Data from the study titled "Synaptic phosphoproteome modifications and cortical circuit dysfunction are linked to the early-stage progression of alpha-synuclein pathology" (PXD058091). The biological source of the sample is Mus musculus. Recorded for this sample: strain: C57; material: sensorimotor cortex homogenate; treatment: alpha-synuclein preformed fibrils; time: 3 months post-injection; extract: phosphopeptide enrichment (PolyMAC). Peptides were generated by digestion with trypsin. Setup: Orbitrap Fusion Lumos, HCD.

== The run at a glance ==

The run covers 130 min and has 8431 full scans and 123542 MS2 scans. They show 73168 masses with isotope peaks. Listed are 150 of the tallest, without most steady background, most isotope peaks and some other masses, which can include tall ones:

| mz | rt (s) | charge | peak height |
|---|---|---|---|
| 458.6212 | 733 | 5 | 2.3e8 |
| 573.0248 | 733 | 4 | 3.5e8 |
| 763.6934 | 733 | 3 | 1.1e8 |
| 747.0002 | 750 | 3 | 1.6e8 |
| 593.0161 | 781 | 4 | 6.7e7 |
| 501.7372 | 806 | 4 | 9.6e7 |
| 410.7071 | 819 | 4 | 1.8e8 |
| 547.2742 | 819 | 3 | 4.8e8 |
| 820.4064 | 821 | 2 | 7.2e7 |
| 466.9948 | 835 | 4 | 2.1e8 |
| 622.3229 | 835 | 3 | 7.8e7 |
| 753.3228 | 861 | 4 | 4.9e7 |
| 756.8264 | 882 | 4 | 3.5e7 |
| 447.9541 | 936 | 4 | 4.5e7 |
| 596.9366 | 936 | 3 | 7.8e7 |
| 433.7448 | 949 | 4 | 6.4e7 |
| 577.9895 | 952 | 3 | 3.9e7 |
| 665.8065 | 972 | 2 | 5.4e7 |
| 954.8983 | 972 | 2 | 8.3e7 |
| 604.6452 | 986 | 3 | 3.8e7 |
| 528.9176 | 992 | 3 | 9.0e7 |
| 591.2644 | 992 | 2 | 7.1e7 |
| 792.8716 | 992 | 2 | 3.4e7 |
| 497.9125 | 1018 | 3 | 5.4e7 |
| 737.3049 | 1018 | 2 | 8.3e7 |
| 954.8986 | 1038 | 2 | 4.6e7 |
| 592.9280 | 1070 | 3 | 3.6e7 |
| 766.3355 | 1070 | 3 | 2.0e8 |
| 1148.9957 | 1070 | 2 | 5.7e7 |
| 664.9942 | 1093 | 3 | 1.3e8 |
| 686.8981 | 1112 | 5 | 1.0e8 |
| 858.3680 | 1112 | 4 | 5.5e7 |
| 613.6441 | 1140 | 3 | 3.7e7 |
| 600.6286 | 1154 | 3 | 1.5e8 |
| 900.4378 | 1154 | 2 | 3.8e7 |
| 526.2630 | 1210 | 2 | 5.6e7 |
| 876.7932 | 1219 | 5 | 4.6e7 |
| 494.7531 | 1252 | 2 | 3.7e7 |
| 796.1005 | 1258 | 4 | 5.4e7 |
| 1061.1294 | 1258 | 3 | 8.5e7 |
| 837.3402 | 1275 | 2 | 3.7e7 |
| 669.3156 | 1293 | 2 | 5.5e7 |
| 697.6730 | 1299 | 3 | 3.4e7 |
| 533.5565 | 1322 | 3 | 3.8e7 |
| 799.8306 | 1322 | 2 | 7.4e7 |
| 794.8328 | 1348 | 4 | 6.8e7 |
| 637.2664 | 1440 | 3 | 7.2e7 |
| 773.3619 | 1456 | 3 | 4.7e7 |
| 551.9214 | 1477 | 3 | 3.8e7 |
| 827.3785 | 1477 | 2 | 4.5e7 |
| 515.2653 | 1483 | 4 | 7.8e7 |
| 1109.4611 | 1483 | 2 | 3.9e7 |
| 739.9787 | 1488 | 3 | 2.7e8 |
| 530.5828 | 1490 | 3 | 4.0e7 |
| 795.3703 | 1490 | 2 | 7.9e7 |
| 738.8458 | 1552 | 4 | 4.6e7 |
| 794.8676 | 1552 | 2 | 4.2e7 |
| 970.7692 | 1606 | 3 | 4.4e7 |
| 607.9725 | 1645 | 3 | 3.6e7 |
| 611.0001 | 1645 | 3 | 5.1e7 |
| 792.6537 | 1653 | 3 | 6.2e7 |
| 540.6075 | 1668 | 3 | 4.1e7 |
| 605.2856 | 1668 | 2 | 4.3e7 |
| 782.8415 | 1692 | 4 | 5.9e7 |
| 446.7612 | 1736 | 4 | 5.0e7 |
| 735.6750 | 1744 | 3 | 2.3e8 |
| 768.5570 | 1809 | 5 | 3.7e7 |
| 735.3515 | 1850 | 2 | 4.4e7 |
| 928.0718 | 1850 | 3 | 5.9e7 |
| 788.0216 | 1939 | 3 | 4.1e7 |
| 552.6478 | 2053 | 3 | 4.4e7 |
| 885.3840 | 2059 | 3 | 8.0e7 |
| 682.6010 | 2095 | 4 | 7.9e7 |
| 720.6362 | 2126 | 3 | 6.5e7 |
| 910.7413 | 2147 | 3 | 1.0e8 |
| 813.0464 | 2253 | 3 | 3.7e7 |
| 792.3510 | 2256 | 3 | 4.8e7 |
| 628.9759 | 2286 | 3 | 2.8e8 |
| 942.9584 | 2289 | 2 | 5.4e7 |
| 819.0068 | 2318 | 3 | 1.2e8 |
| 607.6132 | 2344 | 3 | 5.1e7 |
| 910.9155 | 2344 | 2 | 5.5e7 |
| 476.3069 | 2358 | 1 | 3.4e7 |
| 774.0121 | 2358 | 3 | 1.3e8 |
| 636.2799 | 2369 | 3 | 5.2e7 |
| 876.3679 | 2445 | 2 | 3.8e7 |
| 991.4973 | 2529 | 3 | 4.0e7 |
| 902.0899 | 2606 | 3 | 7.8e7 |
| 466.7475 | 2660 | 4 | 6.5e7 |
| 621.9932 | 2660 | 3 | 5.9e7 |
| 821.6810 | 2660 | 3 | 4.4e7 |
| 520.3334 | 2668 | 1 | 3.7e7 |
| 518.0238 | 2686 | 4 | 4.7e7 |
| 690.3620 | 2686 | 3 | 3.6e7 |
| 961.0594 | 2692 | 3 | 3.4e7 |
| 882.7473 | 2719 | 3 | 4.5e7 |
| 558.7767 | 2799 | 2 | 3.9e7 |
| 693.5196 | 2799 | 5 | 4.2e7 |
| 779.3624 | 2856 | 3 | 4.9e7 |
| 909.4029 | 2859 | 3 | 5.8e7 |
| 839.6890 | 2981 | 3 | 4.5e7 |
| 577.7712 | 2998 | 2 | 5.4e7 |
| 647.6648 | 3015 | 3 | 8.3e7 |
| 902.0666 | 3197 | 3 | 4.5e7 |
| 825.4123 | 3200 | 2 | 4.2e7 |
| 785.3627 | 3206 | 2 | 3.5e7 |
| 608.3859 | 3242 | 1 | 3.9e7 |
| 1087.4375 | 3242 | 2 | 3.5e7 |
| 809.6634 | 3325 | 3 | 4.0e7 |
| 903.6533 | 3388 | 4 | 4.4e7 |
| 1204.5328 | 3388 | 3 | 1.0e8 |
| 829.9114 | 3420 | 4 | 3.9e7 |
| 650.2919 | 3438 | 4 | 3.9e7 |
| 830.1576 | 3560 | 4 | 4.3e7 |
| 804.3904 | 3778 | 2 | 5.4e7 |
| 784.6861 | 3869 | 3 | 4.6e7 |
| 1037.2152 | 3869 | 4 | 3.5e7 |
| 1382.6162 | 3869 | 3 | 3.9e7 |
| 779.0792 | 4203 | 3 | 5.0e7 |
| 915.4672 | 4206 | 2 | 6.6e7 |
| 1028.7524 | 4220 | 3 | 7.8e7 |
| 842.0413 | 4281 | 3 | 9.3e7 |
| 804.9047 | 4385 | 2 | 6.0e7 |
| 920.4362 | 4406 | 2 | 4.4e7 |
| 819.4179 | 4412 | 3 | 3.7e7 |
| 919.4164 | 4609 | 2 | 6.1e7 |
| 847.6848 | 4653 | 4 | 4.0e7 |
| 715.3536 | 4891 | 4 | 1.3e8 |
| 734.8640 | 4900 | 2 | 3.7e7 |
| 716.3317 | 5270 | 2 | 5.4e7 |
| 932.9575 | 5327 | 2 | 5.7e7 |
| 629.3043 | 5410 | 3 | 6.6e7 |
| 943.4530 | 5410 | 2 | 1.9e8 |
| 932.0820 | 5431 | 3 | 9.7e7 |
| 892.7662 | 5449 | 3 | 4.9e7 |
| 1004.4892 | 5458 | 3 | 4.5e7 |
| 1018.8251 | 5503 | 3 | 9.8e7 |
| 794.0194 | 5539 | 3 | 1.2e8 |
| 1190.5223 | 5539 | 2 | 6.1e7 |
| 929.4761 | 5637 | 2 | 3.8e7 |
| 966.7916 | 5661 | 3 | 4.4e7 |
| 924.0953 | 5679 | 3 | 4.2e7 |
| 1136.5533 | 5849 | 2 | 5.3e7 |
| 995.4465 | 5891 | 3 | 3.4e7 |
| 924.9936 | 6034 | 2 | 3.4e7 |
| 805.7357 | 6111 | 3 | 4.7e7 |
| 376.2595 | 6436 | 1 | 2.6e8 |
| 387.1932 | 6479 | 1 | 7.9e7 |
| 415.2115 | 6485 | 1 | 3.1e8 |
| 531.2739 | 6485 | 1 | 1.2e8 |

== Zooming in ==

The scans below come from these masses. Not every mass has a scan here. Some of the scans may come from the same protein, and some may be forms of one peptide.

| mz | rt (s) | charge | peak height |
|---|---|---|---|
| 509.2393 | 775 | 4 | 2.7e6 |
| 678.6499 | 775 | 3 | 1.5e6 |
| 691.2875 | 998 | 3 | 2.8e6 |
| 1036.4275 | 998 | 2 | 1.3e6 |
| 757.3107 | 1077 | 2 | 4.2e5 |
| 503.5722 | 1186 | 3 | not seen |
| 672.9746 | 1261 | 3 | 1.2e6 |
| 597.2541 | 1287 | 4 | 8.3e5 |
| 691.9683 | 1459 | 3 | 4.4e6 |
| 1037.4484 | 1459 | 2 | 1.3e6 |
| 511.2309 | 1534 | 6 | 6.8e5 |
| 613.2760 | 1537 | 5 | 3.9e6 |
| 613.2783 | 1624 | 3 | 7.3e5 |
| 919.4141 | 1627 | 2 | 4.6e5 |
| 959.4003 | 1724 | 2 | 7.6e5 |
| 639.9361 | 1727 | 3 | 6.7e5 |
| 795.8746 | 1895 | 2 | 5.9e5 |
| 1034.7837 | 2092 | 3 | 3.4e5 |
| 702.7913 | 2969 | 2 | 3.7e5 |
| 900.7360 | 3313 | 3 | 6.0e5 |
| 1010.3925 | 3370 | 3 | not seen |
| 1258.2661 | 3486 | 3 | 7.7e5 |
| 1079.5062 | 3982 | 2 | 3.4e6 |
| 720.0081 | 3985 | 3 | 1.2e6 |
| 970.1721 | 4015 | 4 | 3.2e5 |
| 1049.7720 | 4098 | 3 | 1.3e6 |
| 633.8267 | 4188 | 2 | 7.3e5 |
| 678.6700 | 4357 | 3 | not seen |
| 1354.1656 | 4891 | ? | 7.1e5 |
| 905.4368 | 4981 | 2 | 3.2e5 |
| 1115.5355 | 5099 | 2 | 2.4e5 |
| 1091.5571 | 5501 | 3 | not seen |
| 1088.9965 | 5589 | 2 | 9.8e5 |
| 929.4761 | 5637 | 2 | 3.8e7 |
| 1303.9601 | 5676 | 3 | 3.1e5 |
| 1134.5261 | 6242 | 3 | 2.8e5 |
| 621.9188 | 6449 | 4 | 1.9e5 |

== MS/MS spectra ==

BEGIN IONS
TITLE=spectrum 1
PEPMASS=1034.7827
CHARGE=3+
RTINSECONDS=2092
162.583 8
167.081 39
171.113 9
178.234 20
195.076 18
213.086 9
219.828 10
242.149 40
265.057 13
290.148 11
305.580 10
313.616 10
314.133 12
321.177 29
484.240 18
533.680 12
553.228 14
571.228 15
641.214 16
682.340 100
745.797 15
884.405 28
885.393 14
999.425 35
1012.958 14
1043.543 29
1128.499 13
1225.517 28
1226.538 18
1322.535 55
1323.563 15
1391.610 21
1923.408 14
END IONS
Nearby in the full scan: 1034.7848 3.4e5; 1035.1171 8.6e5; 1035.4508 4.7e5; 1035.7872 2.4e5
Hits:
1. IQVSSEKEAAPDTGAEPS[+79.9663]PEDSDPTYSSK - 90%
From: Cell cycle and apoptosis regulator protein 2 (Ccar2, Q8VDP4)
Ions assigned: 321.177 is y(3), 484.240 is y(4), 682.340 is y(6), 884.405 is y(8), 999.425 is y(9), 1225.517 is y(11), 242.149 is b(2), 1043.543 is b(10), 213.086 is internal PD, 265.057 is internal PS[+79.9663], 314.133 is internal PDT

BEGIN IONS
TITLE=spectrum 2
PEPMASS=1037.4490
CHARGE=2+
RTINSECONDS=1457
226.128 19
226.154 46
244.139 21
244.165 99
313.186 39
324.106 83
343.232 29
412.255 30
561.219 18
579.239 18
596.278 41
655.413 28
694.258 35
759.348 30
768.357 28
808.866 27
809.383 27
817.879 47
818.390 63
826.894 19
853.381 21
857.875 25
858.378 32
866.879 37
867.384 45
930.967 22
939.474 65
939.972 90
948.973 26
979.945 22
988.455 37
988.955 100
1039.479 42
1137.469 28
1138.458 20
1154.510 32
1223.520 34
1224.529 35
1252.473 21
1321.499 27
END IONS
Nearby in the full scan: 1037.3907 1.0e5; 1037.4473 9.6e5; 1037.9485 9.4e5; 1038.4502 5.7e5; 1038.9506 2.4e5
Hits:
1. RS[+79.9663]PSADQSLDDS[+79.9663]PSKVPK - 90%
From: Isoform 12 of Potassium voltage-gated channel subfamily KQT member 2 (Kcnq2, Q9Z351-12) (or a close relative)
Ions assigned: 244.165 is y(2), 343.232 is y(3), 655.413 is y(6), 324.106 is b(2), 579.239 is b(5), 694.258 is b(6), 1137.469 is b(10), 1252.473 is b(11), 226.154 is y(2)-H2O, 826.894 is y(16)-H3PO4²⁺, 867.384 is y(16)-NH3²⁺, 226.128 is b(2)-H3PO4, 561.219 is b(5)-H2O, 596.278 is b(6)-H3PO4, 1039.479 is b(10)-H3PO4, 1154.510 is b(11)-H3PO4, 1321.499 is b(12)-H3PO4, 866.879 is b(16)-H3PO4²⁺, 988.455 is precursor-H3PO4²⁺, 313.186 is internal PSK, 412.255 is internal PSKV

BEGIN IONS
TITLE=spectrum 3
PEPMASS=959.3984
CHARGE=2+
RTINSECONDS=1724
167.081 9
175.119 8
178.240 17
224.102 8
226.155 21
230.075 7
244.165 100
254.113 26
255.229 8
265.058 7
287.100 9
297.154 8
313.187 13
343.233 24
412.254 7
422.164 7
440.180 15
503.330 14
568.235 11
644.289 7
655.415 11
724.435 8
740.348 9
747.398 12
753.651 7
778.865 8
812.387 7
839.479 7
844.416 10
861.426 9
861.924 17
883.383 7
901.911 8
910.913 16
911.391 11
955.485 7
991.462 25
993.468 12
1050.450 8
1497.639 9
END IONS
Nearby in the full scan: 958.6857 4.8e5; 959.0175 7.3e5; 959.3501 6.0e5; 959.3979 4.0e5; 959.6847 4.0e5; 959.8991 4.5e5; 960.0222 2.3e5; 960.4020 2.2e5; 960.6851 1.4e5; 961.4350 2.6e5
Relative to scan 2, the neutral mass is about 156.10 Da lighter. Shared peaks include scan 2's y(2), y(3) and y(6).
Hits:
1. S[+79.9663]PSADQSLDDS[+79.9663]PSKVPK - 95%
From: Isoform 12 of Potassium voltage-gated channel subfamily KQT member 2 (Kcnq2, Q9Z351-12) (or a close relative)
Ions assigned: 244.165 is y(2), 343.233 is y(3), 655.415 is y(6), 265.058 is b(2), 226.155 is y(2)-H2O, 724.435 is y(7)-H3PO4, 167.081 is b(2)-H3PO4, 254.113 is b(3)-H3PO4, 440.180 is b(5)-H3PO4, 568.235 is b(6)-H3PO4, 883.383 is b(9)-H3PO4, 313.187 is internal PSK, 412.254 is internal PSKV

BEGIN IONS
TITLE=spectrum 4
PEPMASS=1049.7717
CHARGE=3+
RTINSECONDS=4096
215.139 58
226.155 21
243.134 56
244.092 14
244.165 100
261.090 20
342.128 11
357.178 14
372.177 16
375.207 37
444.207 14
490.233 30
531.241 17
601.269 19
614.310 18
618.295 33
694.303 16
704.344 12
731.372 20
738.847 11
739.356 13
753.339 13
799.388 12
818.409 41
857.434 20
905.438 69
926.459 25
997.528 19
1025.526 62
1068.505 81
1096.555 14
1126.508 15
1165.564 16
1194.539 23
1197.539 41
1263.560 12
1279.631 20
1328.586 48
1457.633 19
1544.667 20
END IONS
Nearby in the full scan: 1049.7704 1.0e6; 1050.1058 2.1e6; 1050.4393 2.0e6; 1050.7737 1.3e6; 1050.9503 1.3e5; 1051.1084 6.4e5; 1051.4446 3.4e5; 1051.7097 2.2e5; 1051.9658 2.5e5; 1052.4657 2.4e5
Hits:
1. LEETEVRS[+79.9663]VAS[+79.9663]NQSEMEYSSLQDMPK - 90%
2. LEET[+79.9663]EVRSVAS[+79.9663]NQSEMEYSSLQDMPK - 5%
From: Cell cycle and apoptosis regulator protein 2 (Ccar2, Q8VDP4)
Ions assigned for the first candidate: 244.165 is y(2), 375.207 is y(3), 490.233 is y(4), 618.295 is y(5), 731.372 is y(6), 818.409 is y(7), 905.438 is y(8), 1068.505 is y(9), 1197.539 is y(10), 1328.586 is y(11), 1457.633 is y(12), 1544.667 is y(13), 243.134 is b(2), 372.177 is b(3), 857.434 is b(7), 1194.539 is b(10), 226.155 is y(2)-H2O, 601.269 is y(5)-NH3, 926.459 is b(8)-H3PO4, 1025.526 is b(9)-H3PO4, 1096.555 is b(10)-H3PO4, 1263.560 is b(11)-H3PO4, 753.339 is b(13)-H3PO4²⁺, 215.139 is a(2), 244.092 is internal QD, 261.090 is internal EM, 357.178 is internal LQD, 444.207 is internal SLQD

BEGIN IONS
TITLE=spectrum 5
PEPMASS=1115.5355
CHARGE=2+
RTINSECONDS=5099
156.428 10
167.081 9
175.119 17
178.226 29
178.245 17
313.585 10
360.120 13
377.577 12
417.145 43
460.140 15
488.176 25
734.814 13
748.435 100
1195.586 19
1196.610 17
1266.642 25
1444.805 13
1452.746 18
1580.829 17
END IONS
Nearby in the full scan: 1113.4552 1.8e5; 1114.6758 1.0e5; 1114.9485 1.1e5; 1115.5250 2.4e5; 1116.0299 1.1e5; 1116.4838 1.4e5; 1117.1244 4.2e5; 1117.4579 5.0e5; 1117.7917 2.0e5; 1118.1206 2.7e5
Hits:
1. [+42.0106]-MEGGAYGAGKAGGAFDPYTLVR - 90%
From: Synaptogyrin-1 (Syngr1, O55100)
Ions assigned: 175.119 is y(1), 748.435 is y(6), 1266.642 is y(12), 360.120 is b(3), 417.145 is b(4), 488.176 is b(5)

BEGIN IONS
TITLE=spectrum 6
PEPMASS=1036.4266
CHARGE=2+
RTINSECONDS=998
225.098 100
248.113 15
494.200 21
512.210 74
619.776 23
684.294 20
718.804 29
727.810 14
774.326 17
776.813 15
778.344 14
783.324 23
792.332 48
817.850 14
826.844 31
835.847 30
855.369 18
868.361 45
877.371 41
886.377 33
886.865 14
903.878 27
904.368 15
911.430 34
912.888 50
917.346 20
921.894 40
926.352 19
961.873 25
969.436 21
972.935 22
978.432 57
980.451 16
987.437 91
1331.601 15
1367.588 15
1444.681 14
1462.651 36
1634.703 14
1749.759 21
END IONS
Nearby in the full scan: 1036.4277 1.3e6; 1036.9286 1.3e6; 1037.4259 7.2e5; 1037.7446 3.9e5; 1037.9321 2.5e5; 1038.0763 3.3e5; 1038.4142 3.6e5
Hits:
1. HSATDKRDS[+79.9663]EEESESTAL - 98%
From: Rho GTPase-activating protein 44 (Arhgap44, Q5SSM3)
Ions assigned: 225.098 is b(2), 512.210 is b(5), 911.430 is b(8), 776.813 is b(13)²⁺, 1462.651 is y(13)-H3PO4, 1749.759 is y(16)-H3PO4, 494.200 is b(5)-H2O, 980.451 is b(9)-H3PO4, 619.776 is b(11)-H3PO4²⁺, 1367.588 is b(12)-H3PO4, 684.294 is b(12)-H3PO4²⁺, 727.810 is b(13)-H3PO4²⁺, 792.332 is b(14)-H3PO4²⁺, 835.847 is b(15)-H3PO4²⁺, 886.377 is b(16)-H3PO4²⁺, 926.352 is b(16)-H2O²⁺, 921.894 is b(17)-H3PO4²⁺, 961.873 is b(17)-H2O²⁺, 987.437 is precursor-H3PO4²⁺

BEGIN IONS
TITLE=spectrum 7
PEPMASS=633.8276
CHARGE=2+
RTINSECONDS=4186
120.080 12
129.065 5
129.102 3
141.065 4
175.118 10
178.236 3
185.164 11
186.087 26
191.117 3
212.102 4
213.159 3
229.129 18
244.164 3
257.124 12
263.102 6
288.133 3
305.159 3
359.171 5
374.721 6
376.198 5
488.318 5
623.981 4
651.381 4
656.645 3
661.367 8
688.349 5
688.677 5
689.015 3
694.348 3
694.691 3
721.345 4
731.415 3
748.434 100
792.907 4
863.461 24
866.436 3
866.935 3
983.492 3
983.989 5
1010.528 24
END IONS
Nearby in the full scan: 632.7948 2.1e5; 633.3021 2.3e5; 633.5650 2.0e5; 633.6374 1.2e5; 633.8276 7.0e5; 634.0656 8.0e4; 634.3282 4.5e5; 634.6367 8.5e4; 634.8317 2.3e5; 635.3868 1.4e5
Hits:
1. AGGAFDPYTLVR - 99%
From: Synaptogyrin-1 (Syngr1, O55100)
Ions assigned: 175.118 is y(1), 488.318 is y(4), 651.381 is y(5), 748.434 is y(6), 374.721 is y(6)²⁺, 863.461 is y(7), 1010.528 is y(8), 129.065 is b(2), 186.087 is b(3), 257.124 is b(4), 229.129 is a(4), 185.164 is internal LV-CO, 213.159 is internal LV, 263.102 is internal FD, 120.080 is Imm-F

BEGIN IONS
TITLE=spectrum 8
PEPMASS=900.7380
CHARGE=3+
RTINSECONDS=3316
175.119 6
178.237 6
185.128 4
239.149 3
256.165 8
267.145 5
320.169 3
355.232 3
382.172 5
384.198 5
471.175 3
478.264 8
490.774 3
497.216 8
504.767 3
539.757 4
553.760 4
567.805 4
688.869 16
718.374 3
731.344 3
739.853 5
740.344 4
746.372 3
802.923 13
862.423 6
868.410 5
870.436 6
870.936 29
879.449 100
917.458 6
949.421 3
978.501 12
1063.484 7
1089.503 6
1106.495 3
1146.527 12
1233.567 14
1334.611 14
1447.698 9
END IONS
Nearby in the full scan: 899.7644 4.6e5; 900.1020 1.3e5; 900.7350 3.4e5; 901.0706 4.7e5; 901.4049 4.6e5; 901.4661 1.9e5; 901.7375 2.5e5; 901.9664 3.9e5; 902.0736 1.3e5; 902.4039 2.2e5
Hits:
1. ERRQS[+79.9663]QQLPEEDC[+57.0215]MQLNPSFK - 90%
From: Inactive phospholipid phosphatase 7 (Plpp7, Q91WB2)
Ions assigned: 478.264 is y(4), 497.216 is b(7)²⁺, 1106.495 is b(8), 553.760 is b(8)²⁺, 320.169 is b(5)-H3PO4²⁺, 384.198 is b(6)-H3PO4²⁺, 1089.503 is b(8)-NH3, 504.767 is b(8)-H3PO4²⁺, 739.853 is b(12)-H3PO4²⁺, 949.421 is b(15)-H3PO4²⁺
Another precursor seems to contribute: AIAVLTSGGDAQGMNAAVR [z=2] - 175.119 is y(1), 185.128 is b(2), 256.165 is b(3), 355.232 is b(4), 917.458 is y(9), 1146.527 is y(12), 1233.567 is y(13), 1334.611 is y(14), 1447.698 is y(15)

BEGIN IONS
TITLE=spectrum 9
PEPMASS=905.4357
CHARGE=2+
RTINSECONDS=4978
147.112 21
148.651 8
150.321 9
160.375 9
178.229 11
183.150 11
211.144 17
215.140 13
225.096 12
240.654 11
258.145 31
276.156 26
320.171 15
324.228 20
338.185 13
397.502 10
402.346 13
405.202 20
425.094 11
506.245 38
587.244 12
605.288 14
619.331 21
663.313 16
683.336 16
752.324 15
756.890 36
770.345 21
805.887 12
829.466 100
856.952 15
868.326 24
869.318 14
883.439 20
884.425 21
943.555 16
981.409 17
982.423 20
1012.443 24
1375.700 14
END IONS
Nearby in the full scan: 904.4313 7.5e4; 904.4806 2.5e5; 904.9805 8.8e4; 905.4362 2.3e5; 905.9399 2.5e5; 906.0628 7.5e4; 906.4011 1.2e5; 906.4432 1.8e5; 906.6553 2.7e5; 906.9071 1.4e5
Hits:
1. LSHS[+79.9663]DTFIPLLTEEK - 70%
2. LSHSDT[+79.9663]FIPLLTEEK - 25%
From: Voltage-gated potassium channel regulatory subunit KCNF1 (Kcnf1, Q7TSH7)
Ions assigned for the first candidate: 147.112 is y(1), 276.156 is y(2), 405.202 is y(3), 506.245 is y(4), 619.331 is y(5), 829.466 is y(7), 338.185 is b(3), 868.326 is b(7), 981.409 is b(8), 258.145 is y(2)-H2O, 320.171 is b(3)-H2O, 770.345 is b(7)-H3PO4, 883.439 is b(8)-H3PO4, 183.150 is internal IP-CO, 211.144 is internal IP, 215.140 is internal LT, 324.228 is internal IPL

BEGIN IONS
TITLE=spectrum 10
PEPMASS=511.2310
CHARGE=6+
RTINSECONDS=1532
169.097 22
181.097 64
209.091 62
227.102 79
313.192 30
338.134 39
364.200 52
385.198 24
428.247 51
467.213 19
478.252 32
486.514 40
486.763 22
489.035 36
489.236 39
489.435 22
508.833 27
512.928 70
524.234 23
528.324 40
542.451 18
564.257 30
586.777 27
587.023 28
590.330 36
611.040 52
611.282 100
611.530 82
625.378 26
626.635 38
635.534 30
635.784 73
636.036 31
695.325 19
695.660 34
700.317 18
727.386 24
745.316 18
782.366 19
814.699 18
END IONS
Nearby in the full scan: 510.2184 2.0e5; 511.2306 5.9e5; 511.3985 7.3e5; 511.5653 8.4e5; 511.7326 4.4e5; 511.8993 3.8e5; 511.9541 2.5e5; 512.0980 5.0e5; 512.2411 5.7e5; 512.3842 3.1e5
Hits:
1. EPEPAPPYHS[+79.9663]PEDSRDHADKHGC[+57.0215]IIK - 70%
2. EPEPAPPYHSPEDS[+79.9663]RDHADKHGC[+57.0215]IIK - 15%
From: Isoform 12 of Potassium voltage-gated channel subfamily KQT member 2 (Kcnq2, Q9Z351-12) (or a close relative)
Ions assigned for the first candidate: 590.330 is y(5), 727.386 is y(6), 364.200 is y(6)²⁺, 428.247 is y(7)²⁺, 512.928 is y(13)³⁺, 626.635 is y(16)³⁺, 814.699 is y(20)³⁺, 227.102 is b(2), 524.234 is b(5), 209.091 is b(2)-H2O, 338.134 is b(3)-H2O

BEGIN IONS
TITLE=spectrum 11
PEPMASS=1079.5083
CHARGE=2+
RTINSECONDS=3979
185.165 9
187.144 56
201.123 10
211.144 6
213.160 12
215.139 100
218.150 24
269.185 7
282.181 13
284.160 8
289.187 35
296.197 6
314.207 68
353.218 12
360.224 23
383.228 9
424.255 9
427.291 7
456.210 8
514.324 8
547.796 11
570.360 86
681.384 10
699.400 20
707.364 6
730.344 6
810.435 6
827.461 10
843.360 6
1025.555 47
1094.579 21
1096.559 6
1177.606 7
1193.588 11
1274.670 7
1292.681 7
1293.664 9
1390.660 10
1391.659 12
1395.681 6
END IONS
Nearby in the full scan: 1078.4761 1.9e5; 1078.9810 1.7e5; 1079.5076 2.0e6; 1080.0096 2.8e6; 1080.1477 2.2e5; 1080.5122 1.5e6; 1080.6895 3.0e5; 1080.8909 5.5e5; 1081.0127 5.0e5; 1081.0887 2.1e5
Hits:
1. TLVLSSS[+79.9663]PTS[+79.9663]PTQEPLAAAK - 95%
From: Rab-3A-interacting protein (Rab3ip, Q68EF0)
Ions assigned: 218.150 is y(2), 289.187 is y(3), 360.224 is y(4), 570.360 is y(6), 699.400 is y(7), 827.461 is y(8), 1025.555 is y(10), 1390.660 is y(13), 215.139 is b(2), 314.207 is b(3), 427.291 is b(4), 514.324 is b(5), 201.123 is y(2)-NH3, 810.435 is y(8)-NH3, 1094.579 is y(11)-H3PO4, 547.796 is y(11)-H3PO4²⁺, 1292.681 is y(13)-H3PO4, 730.344 is y(14)-H3PO4²⁺, 296.197 is b(3)-H2O, 187.144 is a(2), 185.165 is internal LV-CO, 211.144 is internal PL, 213.160 is internal LV, 282.181 is internal PLA, 353.218 is internal PLAA, 424.255 is internal PLAAA, 456.210 is internal PTQE, 1391.659 is y(13) iso1

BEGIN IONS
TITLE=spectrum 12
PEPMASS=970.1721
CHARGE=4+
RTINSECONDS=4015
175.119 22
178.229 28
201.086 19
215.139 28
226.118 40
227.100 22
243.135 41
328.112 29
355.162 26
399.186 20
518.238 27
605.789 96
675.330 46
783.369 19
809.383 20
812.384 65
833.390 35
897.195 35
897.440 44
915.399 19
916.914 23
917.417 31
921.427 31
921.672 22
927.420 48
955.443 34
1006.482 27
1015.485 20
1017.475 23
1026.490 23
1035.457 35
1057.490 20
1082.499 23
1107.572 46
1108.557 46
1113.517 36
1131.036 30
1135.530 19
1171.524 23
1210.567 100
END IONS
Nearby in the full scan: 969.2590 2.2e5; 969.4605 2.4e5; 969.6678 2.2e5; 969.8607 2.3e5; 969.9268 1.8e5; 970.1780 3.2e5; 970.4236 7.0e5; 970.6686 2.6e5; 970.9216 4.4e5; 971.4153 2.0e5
Hits:
1. LEGT[+79.9663]PAC[+57.0215]RPSEAALRDSDTS[+79.9663]IS[+79.9663]IPSVDHEELER - 10%
2. LEGT[+79.9663]PAC[+57.0215]RPSEAALRDS[+79.9663]DTS[+79.9663]ISIPSVDHEELER - 10%
3. LEGT[+79.9663]PAC[+57.0215]RPS[+79.9663]EAALRDSDTS[+79.9663]ISIPSVDHEELER - 10%
4. LEGT[+79.9663]PAC[+57.0215]RPSEAALRDS[+79.9663]DTSIS[+79.9663]IPSVDHEELER - 10%
From: Isoform 12 of Potassium voltage-gated channel subfamily KQT member 2 (Kcnq2, Q9Z351-12) (or a close relative), if the peptide is right
Ions assigned for the first candidate: 175.119 is y(1), 675.330 is y(5), 812.384 is y(6), 927.420 is y(7), 1026.490 is y(8), 1113.517 is y(9), 1210.567 is y(10), 605.789 is y(10)²⁺, 243.135 is b(2), 897.440 is b(17)-H3PO4²⁺, 215.139 is a(2), 201.086 is internal EA, 399.186 is internal PSVD

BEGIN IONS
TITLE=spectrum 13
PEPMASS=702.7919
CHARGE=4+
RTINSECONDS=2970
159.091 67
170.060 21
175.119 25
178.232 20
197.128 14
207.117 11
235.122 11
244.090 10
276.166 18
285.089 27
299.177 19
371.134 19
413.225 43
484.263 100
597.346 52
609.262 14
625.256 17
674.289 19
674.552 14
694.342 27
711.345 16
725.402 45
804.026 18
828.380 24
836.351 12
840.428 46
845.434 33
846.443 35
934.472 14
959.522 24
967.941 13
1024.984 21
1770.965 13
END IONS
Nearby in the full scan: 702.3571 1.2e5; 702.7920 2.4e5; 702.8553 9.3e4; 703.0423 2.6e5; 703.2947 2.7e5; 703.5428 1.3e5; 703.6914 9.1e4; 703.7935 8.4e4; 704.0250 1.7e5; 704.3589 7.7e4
Hits:
1. WDS[+79.9663]YENFNQHHEDSVDGALAHTR - 55%
2. WDSYENFNQHHEDS[+79.9663]VDGALAHTR - 30%
From: Tensin-2 (Tns2, Q8CGB6)
Ions assigned for the first candidate: 175.119 is y(1), 276.166 is y(2), 413.225 is y(3), 207.117 is y(3)²⁺, 484.263 is y(4), 597.346 is y(5), 299.177 is y(5)²⁺, 725.402 is y(7), 840.428 is y(8), 836.351 is y(21)³⁺, 828.380 is y(15)-NH3²⁺, 371.134 is b(3)-H3PO4, 244.090 is internal EN, 159.091 is Imm-W

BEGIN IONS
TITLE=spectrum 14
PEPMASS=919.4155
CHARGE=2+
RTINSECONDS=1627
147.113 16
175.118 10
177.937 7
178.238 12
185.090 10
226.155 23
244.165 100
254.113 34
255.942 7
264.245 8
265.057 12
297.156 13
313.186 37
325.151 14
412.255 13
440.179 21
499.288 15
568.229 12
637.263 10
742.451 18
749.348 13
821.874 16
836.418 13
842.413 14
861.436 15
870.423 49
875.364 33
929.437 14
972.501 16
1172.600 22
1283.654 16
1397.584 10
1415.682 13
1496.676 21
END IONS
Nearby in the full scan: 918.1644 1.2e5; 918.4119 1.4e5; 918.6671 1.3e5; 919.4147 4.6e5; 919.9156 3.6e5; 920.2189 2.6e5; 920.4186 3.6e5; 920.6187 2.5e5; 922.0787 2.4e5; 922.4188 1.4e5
Hits:
1. S[+79.9663]PSADQSLDDSPSKVPK - 65%
2. SPS[+79.9663]ADQSLDDSPSKVPK - 30%
From: Isoform 12 of Potassium voltage-gated channel subfamily KQT member 2 (Kcnq2, Q9Z351-12) (or a close relative)
Ions assigned for the first candidate: 147.113 is y(1), 244.165 is y(2), 742.451 is y(7), 972.501 is y(9), 1172.600 is y(11), 1415.682 is y(13), 265.057 is b(2), 226.155 is y(2)-H2O, 1283.654 is y(12)-NH3, 254.113 is b(3)-H3PO4, 325.151 is b(4)-H3PO4, 440.179 is b(5)-H3PO4, 568.229 is b(6)-H3PO4, 1496.676 is b(15)-H3PO4, 870.423 is precursor-H3PO4²⁺, 185.090 is internal PS, 313.186 is internal PSK, 412.255 is internal PSKV

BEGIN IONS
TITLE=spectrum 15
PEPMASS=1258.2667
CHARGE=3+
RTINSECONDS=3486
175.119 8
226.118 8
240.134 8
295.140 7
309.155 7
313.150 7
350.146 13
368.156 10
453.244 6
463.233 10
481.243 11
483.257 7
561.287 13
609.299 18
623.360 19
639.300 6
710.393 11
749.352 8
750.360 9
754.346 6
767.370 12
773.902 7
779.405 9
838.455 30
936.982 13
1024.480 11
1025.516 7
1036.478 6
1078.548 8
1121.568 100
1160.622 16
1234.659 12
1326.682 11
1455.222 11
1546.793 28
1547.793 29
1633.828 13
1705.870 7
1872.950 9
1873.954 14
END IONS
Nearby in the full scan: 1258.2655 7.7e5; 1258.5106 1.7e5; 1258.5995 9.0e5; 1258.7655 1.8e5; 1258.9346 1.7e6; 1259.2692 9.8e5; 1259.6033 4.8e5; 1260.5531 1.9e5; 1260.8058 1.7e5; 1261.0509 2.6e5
Hits:
1. GS[+79.9663]PGSIQGTPC[+57.0215]PGTQLGPQPAASPSQLPADQSPHTLR - 50%
2. GSPGS[+79.9663]IQGTPC[+57.0215]PGTQLGPQPAASPSQLPADQSPHTLR - 20%
3. GSPGSIQGT[+79.9663]PC[+57.0215]PGTQLGPQPAASPSQLPADQSPHTLR - 15%
From: Rho GTPase-activating protein 44 (Arhgap44, Q5SSM3)
Ions assigned for the first candidate: 175.119 is y(1), 623.360 is y(5), 710.393 is y(6), 838.455 is y(7), 1121.568 is y(10), 561.287 is y(10)²⁺, 1234.659 is y(11), 1546.793 is y(14), 773.902 is y(14)²⁺, 1633.828 is y(15), 1872.950 is y(18), 936.982 is y(18)²⁺, 368.156 is b(5)-H3PO4, 481.243 is b(6)-H3PO4, 609.299 is b(7)-H3PO4, 767.370 is b(9)-H3PO4, 226.118 is internal PQ, 240.134 is internal PAA, 295.140 is internal PSQ-H2O, 313.150 is internal PSQ, 483.257 is internal PGSIQ, 1547.793 is y(14) iso1, 1873.954 is y(18) iso1

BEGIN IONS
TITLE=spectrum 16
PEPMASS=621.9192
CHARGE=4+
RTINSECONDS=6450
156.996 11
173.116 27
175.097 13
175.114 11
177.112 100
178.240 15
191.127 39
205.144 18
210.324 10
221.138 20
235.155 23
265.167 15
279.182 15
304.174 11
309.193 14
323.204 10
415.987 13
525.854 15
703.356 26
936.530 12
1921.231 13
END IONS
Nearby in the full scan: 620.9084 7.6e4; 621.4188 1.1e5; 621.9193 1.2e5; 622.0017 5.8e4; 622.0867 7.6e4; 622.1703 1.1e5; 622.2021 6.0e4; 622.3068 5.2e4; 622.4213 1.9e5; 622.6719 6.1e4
Hits: unknown

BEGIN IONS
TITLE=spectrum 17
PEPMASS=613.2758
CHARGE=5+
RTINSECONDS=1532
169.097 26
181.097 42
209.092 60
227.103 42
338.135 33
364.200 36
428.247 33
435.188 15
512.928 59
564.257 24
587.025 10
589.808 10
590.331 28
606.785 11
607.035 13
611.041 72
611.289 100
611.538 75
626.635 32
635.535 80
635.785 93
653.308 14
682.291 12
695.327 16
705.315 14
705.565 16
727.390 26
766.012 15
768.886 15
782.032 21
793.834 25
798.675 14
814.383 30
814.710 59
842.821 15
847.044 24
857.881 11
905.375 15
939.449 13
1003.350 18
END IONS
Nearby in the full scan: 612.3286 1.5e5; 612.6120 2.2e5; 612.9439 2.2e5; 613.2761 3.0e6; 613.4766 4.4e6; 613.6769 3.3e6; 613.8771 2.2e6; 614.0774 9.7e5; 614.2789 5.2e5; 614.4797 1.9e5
Hits:
1. EPEPAPPYHS[+79.9663]PEDSRDHADKHGC[+57.0215]IIK - 80%
2. EPEPAPPY[+79.9663]HSPEDSRDHADKHGC[+57.0215]IIK - 10%
From: Isoform 12 of Potassium voltage-gated channel subfamily KQT member 2 (Kcnq2, Q9Z351-12) (or a close relative)
Ions assigned for the first candidate: 590.331 is y(5), 727.390 is y(6), 364.200 is y(6)²⁺, 428.247 is y(7)²⁺, 589.808 is y(10)²⁺, 768.886 is y(13)²⁺, 512.928 is y(13)³⁺, 939.449 is y(16)²⁺, 626.635 is y(16)³⁺, 847.044 is y(21)³⁺, 227.103 is b(2), 209.092 is b(2)-H2O, 338.135 is b(3)-H2O, 435.188 is b(4)-H2O

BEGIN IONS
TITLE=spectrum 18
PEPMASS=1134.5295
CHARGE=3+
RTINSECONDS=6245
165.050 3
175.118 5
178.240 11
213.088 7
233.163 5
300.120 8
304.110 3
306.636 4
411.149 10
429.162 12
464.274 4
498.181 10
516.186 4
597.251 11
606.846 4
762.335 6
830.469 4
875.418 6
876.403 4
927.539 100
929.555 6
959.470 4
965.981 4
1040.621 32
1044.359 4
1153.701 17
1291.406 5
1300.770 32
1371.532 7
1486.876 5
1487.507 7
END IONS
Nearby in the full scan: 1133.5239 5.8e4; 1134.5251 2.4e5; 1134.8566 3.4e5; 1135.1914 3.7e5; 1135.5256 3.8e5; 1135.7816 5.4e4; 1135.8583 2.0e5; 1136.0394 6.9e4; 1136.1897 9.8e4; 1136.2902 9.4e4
Hits:
1. QTSSS[+79.9663]EESDEMPVPDSESVFIIPGSVLLWR - 20%
2. QTSSSEES[+79.9663]DEMPVPDSESVFIIPGSVLLWR - 20%
3. QTSS[+79.9663]SEESDEMPVPDSESVFIIPGSVLLWR - 20%
4. QTS[+79.9663]SSEESDEMPVPDSESVFIIPGSVLLWR - 15%
From: Oxysterol-binding protein-related protein 1 (Osbpl1a, Q91XL9), if the peptide is right
Ions assigned for the first candidate: 175.118 is y(1), 927.539 is y(8), 464.274 is y(8)²⁺, 1040.621 is y(9), 1153.701 is y(10), 1300.770 is y(11), 1486.876 is y(13), 1291.406 is b(11), 1487.507 is b(13), 213.088 is b(2)-NH3, 300.120 is b(3)-NH3, 429.162 is internal PDSE

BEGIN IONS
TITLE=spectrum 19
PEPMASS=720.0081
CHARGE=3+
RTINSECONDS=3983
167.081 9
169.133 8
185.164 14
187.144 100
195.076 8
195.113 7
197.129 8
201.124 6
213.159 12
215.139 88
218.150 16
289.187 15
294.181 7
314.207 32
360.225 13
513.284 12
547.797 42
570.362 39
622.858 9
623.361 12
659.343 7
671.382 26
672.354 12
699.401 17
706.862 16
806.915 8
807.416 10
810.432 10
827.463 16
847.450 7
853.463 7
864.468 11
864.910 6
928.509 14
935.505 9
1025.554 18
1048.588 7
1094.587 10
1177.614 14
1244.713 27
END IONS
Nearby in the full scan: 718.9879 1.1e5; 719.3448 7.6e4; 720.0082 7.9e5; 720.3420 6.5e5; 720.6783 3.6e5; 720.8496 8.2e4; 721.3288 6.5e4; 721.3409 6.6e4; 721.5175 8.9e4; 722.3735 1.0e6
Same neutral mass as scan 11, at another charge and at about the same time. Shared peaks include that scan's b(3), y(2), y(3), y(4), y(6), y(7), y(8) and y(10).
Hits:
1. TLVLSSS[+79.9663]PTS[+79.9663]PTQEPLAAAK - 60%
2. TLVLSS[+79.9663]SPTS[+79.9663]PTQEPLAAAK - 15%
3. TLVLS[+79.9663]SSPTS[+79.9663]PTQEPLAAAK - 15%
From: Rab-3A-interacting protein (Rab3ip, Q68EF0)
Ions assigned for the first candidate: 218.150 is y(2), 289.187 is y(3), 360.225 is y(4), 570.362 is y(6), 699.401 is y(7), 827.463 is y(8), 928.509 is y(9), 1025.554 is y(10), 513.284 is y(10)²⁺, 215.139 is b(2), 314.207 is b(3), 201.124 is y(2)-NH3, 810.432 is y(8)-NH3, 1094.587 is y(11)-H3PO4, 547.797 is y(11)-H3PO4²⁺, 197.129 is b(2)-H2O, 187.144 is a(2), 185.164 is internal LV-CO, 213.159 is internal LV

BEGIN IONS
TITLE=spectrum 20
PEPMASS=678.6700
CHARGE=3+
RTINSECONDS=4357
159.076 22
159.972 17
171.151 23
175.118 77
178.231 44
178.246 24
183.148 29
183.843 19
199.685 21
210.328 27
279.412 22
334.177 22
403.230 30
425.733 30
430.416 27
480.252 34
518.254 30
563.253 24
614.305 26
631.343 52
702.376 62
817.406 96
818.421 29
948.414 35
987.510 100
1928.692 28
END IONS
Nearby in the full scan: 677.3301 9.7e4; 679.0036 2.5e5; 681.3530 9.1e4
Hits:
1. VKPAGS[+79.9663]VNDVGLDALDLDR - 90%
From: Ena/VASP-like protein (Evl, P70429)
Ions assigned: 175.118 is y(1), 403.230 is y(3), 518.254 is y(4), 631.343 is y(5), 702.376 is y(6), 817.406 is y(7), 987.510 is y(9), 948.414 is b(9), 614.305 is y(5)-NH3

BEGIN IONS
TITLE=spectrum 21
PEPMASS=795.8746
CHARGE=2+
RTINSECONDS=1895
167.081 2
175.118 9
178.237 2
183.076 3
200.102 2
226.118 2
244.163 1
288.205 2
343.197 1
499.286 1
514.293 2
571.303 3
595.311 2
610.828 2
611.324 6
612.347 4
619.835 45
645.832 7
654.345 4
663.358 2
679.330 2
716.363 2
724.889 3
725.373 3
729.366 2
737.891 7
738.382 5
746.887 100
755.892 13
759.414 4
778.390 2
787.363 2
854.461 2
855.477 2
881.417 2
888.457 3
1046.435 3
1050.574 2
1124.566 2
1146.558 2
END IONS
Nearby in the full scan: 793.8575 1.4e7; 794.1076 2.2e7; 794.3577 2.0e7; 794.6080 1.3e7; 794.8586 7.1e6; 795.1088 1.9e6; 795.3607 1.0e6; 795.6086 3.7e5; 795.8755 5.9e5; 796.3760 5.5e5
Hits:
1. ANS[+79.9663]PPREFPPATAR - 99%
From: Proteasome inhibitor PI31 subunit (Psmf1, Q8BHL8)
Ions assigned: 175.118 is y(1), 612.347 is y(6), 759.414 is y(7), 888.457 is y(8), 571.303 is y(10)²⁺, 619.835 is y(11)²⁺, 610.828 is y(11)-H2O²⁺, 611.324 is y(11)-NH3²⁺, 654.345 is y(12)-H3PO4²⁺, 1146.558 is b(11)-H3PO4, 746.887 is precursor-H3PO4²⁺, 787.363 is precursor-NH3²⁺

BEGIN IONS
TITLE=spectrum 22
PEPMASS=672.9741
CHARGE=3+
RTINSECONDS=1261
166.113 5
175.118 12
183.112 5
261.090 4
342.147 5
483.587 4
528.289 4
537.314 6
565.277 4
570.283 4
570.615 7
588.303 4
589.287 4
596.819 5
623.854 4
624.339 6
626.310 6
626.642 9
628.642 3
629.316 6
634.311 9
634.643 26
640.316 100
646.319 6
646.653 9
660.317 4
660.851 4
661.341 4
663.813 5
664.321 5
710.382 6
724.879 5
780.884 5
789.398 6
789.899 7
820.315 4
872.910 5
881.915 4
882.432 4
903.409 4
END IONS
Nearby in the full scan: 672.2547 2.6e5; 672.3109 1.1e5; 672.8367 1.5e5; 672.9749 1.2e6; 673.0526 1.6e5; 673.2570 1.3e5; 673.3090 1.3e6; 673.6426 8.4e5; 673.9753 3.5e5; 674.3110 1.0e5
Hits:
1. [-17.0265]-QVMEQQHRQES[+79.9663]LERR - 99%
From: Ena/VASP-like protein (Evl, P70429)
Ions assigned: 175.118 is y(1), 166.113 is y(2)²⁺, 342.147 is b(3), 528.289 is y(8)-H3PO4²⁺, 596.819 is y(9)-H3PO4²⁺, 660.851 is y(10)-H3PO4²⁺, 724.879 is y(11)-H3PO4²⁺, 789.398 is y(12)-H3PO4²⁺, 872.910 is b(14)-H3PO4²⁺, 183.112 is a(2), 640.316 is precursor-H3PO4³⁺, 261.090 is internal ME, 789.899 is y(12)-H3PO4²⁺ iso1

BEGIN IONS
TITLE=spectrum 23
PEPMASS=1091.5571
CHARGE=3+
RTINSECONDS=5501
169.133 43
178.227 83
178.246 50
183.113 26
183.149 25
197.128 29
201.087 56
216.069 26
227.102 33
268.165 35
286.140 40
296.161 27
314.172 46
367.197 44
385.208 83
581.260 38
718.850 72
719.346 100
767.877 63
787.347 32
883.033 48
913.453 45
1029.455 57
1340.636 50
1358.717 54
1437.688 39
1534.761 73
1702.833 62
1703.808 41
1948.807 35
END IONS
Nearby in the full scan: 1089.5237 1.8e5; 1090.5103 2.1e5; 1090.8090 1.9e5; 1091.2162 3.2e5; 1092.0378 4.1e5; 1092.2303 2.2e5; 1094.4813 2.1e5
Hits:
1. EALAIIGDINTATVSTPAPPPVDDSWLQ[+0.9840]HSR - 75%
From: Dynamin-3 (Dnm3, Q8BZ98), if the peptide is right
Ions assigned: 1029.455 is y(8), 1340.636 is y(11), 1437.688 is y(12), 719.346 is y(12)²⁺, 1534.761 is y(13), 767.877 is y(13)²⁺, 1702.833 is y(15), 201.087 is b(2), 314.172 is b(3), 385.208 is b(4), 296.161 is b(3)-H2O, 367.197 is b(4)-H2O, 169.133 is internal PV-CO, 197.128 is internal PV, 286.140 is internal IGD

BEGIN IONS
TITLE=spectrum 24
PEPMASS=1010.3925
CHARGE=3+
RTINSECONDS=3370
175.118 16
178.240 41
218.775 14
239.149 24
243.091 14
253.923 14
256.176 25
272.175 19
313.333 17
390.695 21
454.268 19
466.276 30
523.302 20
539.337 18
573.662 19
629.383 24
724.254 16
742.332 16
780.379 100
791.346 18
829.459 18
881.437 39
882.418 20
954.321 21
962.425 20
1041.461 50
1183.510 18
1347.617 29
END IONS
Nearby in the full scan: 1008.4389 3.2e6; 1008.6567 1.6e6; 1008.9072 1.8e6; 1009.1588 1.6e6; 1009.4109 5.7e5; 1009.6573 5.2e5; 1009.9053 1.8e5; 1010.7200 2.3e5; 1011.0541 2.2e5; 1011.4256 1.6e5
Hits:
1. VRPYIAEGES[+79.9663]DT[+79.9663]DS[+79.9663]DLC[+57.0215]TPC[+57.0215]GPPPR - 85%
From: Isoform 12 of Potassium voltage-gated channel subfamily KQT member 2 (Kcnq2, Q9Z351-12) (or a close relative)
Ions assigned: 175.118 is y(1), 272.175 is y(2), 466.276 is y(4), 523.302 is y(5), 780.379 is y(7), 390.695 is y(7)²⁺, 881.437 is y(8), 1041.461 is y(9), 256.176 is b(2), 629.383 is b(5), 829.459 is b(7), 239.149 is b(2)-NH3

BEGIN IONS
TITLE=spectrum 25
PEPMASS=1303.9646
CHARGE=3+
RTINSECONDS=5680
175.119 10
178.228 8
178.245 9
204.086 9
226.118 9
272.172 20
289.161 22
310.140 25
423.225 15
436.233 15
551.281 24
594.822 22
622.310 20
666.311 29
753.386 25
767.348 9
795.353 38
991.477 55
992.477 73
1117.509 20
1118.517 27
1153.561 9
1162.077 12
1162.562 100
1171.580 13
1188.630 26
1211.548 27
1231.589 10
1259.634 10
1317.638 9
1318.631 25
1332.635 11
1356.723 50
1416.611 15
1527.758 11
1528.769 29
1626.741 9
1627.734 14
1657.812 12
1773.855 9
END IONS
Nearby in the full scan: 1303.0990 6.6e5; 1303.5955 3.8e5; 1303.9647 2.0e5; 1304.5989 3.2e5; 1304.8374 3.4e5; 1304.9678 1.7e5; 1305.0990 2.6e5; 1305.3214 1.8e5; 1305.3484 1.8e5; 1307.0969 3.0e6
Hits: unidentified

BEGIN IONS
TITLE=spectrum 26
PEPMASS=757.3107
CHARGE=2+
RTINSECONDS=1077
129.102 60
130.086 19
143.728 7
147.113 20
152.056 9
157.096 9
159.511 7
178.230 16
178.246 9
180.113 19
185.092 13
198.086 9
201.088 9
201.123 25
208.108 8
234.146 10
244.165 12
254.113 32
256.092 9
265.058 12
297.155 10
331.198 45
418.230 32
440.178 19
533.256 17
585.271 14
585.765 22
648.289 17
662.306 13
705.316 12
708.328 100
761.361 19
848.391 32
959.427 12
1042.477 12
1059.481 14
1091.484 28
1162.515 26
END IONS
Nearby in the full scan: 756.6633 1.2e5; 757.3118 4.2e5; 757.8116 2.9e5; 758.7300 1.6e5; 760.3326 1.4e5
Hits:
1. SPS[+79.9663]ADQSLDDSPSK - 60%
2. S[+79.9663]PSADQSLDDSPSK - 40%
From: Isoform 12 of Potassium voltage-gated channel subfamily KQT member 2 (Kcnq2, Q9Z351-12) (or a close relative)
Ions assigned for the first candidate: 147.113 is y(1), 234.146 is y(2), 331.198 is y(3), 418.230 is y(4), 533.256 is y(5), 648.289 is y(6), 761.361 is y(7), 848.391 is y(8), 1091.484 is y(10), 1162.515 is y(11), 185.092 is b(2), 129.102 is y(1)-H2O, 130.086 is y(1)-NH3, 959.427 is y(9)-NH3, 254.113 is b(3)-H3PO4, 440.178 is b(5)-H3PO4, 157.096 is a(2), 201.123 is internal SL, 265.058 is internal PS[+79.9663]

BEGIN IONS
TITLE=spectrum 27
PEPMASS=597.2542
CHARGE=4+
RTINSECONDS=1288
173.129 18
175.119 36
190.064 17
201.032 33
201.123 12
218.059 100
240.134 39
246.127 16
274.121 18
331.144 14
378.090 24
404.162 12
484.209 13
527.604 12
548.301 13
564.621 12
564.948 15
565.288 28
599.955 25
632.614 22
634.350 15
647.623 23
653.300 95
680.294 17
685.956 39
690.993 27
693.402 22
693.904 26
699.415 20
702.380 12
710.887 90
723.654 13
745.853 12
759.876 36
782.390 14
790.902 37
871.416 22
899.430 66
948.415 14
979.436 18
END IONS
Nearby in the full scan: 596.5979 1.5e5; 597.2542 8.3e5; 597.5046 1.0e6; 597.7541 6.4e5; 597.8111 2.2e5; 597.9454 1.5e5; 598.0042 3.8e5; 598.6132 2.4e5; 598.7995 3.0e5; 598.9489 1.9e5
Hits:
1. GC[+57.0215]LC[+57.0215]GC[+57.0215]C[+57.0215]PGHSSQKVS[+79.9663]LKDR - 80%
2. GC[+57.0215]LC[+57.0215]GC[+57.0215]C[+57.0215]PGHS[+79.9663]SQKVSLKDR - 5%
From: Isoform 12 of Potassium voltage-gated channel subfamily KQT member 2 (Kcnq2, Q9Z351-12)
Ions assigned for the first candidate: 175.119 is y(1), 759.876 is y(13)²⁺, 948.415 is y(16)²⁺, 632.614 is y(16)³⁺, 685.956 is y(17)³⁺, 723.654 is y(18)³⁺, 218.059 is b(2), 331.144 is b(3), 699.415 is y(6)-H3PO4, 710.887 is y(13)-H3PO4²⁺, 790.902 is y(14)-H3PO4²⁺, 899.430 is y(16)-H3PO4²⁺, 979.436 is y(17)-H3PO4²⁺, 190.064 is a(2), 246.127 is internal C[+57.0215]L-CO, 274.121 is internal C[+57.0215]L, 378.090 is internal C[+57.0215]GC[+57.0215]

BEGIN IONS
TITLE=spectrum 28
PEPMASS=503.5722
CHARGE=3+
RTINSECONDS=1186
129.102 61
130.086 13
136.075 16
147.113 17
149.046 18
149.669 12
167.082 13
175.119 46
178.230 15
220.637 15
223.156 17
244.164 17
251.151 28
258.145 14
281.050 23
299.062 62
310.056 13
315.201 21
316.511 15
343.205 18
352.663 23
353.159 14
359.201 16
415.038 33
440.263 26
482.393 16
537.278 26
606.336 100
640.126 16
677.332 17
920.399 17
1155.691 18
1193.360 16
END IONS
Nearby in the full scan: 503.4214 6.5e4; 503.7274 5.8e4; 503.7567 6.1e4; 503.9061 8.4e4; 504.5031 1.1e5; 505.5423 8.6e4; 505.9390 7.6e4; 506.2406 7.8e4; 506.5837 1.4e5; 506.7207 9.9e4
Hits:
1. HLPGSGQQPS[+79.9663]PPAR - 90%
From: Tensin-2 (Tns2, Q8CGB6)
Ions assigned: 175.119 is y(1), 343.205 is y(3), 440.263 is y(4), 220.637 is y(4)²⁺, 352.663 is y(6)²⁺, 251.151 is b(2), 677.332 is b(7), 606.336 is y(6)-H3PO4, 223.156 is a(2)

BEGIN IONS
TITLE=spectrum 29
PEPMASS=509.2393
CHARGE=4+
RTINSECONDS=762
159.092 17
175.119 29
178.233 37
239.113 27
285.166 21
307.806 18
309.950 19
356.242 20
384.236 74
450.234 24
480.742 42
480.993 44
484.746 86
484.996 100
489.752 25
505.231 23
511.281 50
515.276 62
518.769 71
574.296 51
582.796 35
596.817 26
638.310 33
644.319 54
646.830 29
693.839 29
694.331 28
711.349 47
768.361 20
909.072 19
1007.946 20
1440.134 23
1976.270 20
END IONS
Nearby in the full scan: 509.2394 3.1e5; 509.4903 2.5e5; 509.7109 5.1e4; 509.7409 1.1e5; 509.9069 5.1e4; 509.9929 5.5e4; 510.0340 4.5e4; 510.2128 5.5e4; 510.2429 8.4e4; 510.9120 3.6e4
Hits:
1. RQVMEQQHRQES[+79.9663]LER - 99%
From: Ena/VASP-like protein (Evl, P70429)
Ions assigned: 175.119 is y(1), 285.166 is b(2), 384.236 is b(3), 515.276 is b(4), 644.319 is b(5), 450.234 is y(7)-H3PO4²⁺, 518.769 is y(8)-H3PO4²⁺, 582.796 is y(9)-H3PO4²⁺, 646.830 is y(10)-H3PO4²⁺, 711.349 is y(11)-H3PO4²⁺, 356.242 is a(3), 484.746 is precursor-H3PO4⁴⁺, 484.996 is precursor-H3PO4⁴⁺ iso1

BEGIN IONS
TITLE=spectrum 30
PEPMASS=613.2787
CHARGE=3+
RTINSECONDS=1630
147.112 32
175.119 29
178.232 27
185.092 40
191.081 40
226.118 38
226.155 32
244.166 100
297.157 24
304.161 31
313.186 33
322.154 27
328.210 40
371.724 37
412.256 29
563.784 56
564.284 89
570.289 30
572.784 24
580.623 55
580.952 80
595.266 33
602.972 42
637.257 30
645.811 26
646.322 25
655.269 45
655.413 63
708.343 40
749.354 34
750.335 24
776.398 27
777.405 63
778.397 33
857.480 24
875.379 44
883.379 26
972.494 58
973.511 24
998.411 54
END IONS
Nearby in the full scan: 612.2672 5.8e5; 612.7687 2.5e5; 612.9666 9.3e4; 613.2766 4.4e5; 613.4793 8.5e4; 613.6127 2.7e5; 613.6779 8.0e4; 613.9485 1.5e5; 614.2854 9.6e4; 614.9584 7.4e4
Hits:
1. S[+79.9663]PSADQSLDDSPSKVPK - 65%
2. SPS[+79.9663]ADQSLDDSPSKVPK - 30%
From: Isoform 12 of Potassium voltage-gated channel subfamily KQT member 2 (Kcnq2, Q9Z351-12) (or a close relative)
Ions assigned for the first candidate: 147.112 is y(1), 244.166 is y(2), 655.413 is y(6), 328.210 is y(6)²⁺, 371.724 is y(7)²⁺, 857.480 is y(8), 972.494 is y(9), 708.343 is y(13)²⁺, 226.155 is y(2)-H2O, 655.269 is b(7)-H3PO4, 883.379 is b(9)-H3PO4, 998.411 is b(10)-H3PO4, 580.623 is precursor-H3PO4³⁺, 313.186 is internal PSK, 412.256 is internal PSKV

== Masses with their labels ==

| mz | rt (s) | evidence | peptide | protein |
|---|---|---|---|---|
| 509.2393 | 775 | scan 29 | RQVMEQQHRQES[+79.9663]LER | Evl |
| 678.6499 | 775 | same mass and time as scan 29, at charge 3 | RQVMEQQHRQES[+79.9663]LER | Evl |
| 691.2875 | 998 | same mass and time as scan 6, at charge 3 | HSATDKRDS[+79.9663]EEESESTAL | Arhgap44 |
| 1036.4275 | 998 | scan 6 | HSATDKRDS[+79.9663]EEESESTAL | Arhgap44 |
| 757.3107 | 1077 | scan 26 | SPS[+79.9663]ADQSLDDSPSK (site uncertain) | Kcnq2 (or a close relative) |
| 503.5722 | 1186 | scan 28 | HLPGSGQQPS[+79.9663]PPAR | Tns2 |
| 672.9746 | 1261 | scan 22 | [-17.0265]-QVMEQQHRQES[+79.9663]LERR | Evl |
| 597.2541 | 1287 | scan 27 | GC[+57.0215]LC[+57.0215]GC[+57.0215]C[+57.0215]PGHSSQKVS[+79.9663]LKDR (site uncertain) | Kcnq2 |
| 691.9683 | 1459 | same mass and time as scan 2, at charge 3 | RS[+79.9663]PSADQSLDDS[+79.9663]PSKVPK | Kcnq2 (or a close relative) |
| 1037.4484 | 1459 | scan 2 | RS[+79.9663]PSADQSLDDS[+79.9663]PSKVPK | Kcnq2 (or a close relative) |
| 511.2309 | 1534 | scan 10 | EPEPAPPYHS[+79.9663]PEDSRDHADKHGC[+57.0215]IIK (site uncertain) | Kcnq2 (or a close relative) |
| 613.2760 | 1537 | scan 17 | EPEPAPPYHS[+79.9663]PEDSRDHADKHGC[+57.0215]IIK (site uncertain) | Kcnq2 (or a close relative) |
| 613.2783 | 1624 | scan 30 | S[+79.9663]PSADQSLDDSPSKVPK (site uncertain) | Kcnq2 (or a close relative) |
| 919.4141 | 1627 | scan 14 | S[+79.9663]PSADQSLDDSPSKVPK (site uncertain) | Kcnq2 (or a close relative) |
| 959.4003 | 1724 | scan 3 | S[+79.9663]PSADQSLDDS[+79.9663]PSKVPK | Kcnq2 (or a close relative) |
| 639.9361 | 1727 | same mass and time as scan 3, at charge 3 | S[+79.9663]PSADQSLDDS[+79.9663]PSKVPK | Kcnq2 (or a close relative) |
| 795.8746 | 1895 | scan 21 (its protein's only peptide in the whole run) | ANS[+79.9663]PPREFPPATAR | Psmf1 (rests on one peptide) |
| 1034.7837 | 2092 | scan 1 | IQVSSEKEAAPDTGAEPS[+79.9663]PEDSDPTYSSK | Ccar2 |
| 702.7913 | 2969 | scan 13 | WDS[+79.9663]YENFNQHHEDSVDGALAHTR (site uncertain) | Tns2 |
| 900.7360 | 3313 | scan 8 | ERRQS[+79.9663]QQLPEEDC[+57.0215]MQLNPSFK | Plpp7 |
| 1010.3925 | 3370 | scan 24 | VRPYIAEGES[+79.9663]DT[+79.9663]DS[+79.9663]DLC[+57.0215]TPC[+57.0215]GPPPR | Kcnq2 (or a close relative) |
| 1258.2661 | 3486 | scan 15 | GS[+79.9663]PGSIQGTPC[+57.0215]PGTQLGPQPAASPSQLPADQSPHTLR (site uncertain) | Arhgap44 |
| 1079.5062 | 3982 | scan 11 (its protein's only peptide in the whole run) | TLVLSSS[+79.9663]PTS[+79.9663]PTQEPLAAAK | Rab3ip (rests on one peptide) |
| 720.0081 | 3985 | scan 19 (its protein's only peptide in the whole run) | TLVLSSS[+79.9663]PTS[+79.9663]PTQEPLAAAK (site uncertain) | Rab3ip (rests on one peptide) |
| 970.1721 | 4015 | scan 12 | LEGT[+79.9663]PAC[+57.0215]RPSEAALRDSDTS[+79.9663]IS[+79.9663]IPSVDHEELER (only a guess) | Kcnq2 (or a close relative), if the peptide is right |
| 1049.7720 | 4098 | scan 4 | LEETEVRS[+79.9663]VAS[+79.9663]NQSEMEYSSLQDMPK (site uncertain) | Ccar2 |
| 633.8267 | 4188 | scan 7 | AGGAFDPYTLVR | Syngr1 |
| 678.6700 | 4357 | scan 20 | VKPAGS[+79.9663]VNDVGLDALDLDR | Evl |
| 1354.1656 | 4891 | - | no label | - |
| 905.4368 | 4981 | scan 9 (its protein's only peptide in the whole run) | LSHS[+79.9663]DTFIPLLTEEK (site uncertain) | Kcnf1 (rests on one peptide) |
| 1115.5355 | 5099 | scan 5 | [+42.0106]-MEGGAYGAGKAGGAFDPYTLVR | Syngr1 |
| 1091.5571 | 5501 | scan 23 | EALAIIGDINTATVSTPAPPPVDDSWLQ[+0.9840]HSR (uncertain) | Dnm3, if the peptide is right |
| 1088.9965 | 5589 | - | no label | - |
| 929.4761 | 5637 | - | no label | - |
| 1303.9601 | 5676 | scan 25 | no label | - |
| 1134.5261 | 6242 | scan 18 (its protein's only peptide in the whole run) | QTSSS[+79.9663]EESDEMPVPDSESVFIIPGSVLLWR (only a guess) | Osbpl1a, if the peptide is right (rests on one peptide) |
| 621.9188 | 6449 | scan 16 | no label | - |

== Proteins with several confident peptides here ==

- Scans 1 and 4: 2 peptides of Cell cycle and apoptosis regulator protein 2 (Ccar2, Q8VDP4). These scans cover residues 281-309 and 667-692 of its 922 residues.
- Scans 2, 3, 10, 14, 17, 24, 26, 27 and 30: 6 peptides of Isoform 12 of Potassium voltage-gated channel subfamily KQT member 2 (Kcnq2, Q9Z351-12). These scans cover residues 423-442, 465-482, 664-689 and 828-852 of its 870 residues. 5 of the peptides could also come from a close relative. Scan 12 may belong here too.
- Scans 5 and 7: 2 peptides of Synaptogyrin-1 (Syngr1, O55100). These scans cover residues 1-22 of its 234 residues.
- Scans 6 and 15: 2 peptides of Rho GTPase-activating protein 44 (Arhgap44, Q5SSM3). These scans cover residues 605-641 and 797-814 of its 814 residues.
- Scans 13 and 28: 2 peptides of Tensin-2 (Tns2, Q8CGB6). These scans cover residues 453-475 and 1078-1091 of its 1400 residues.
- Scans 20, 22 and 29: 3 peptides of Ena/VASP-like protein (Evl, P70429). These scans cover residues 139-154 and 362-380 of its 414 residues.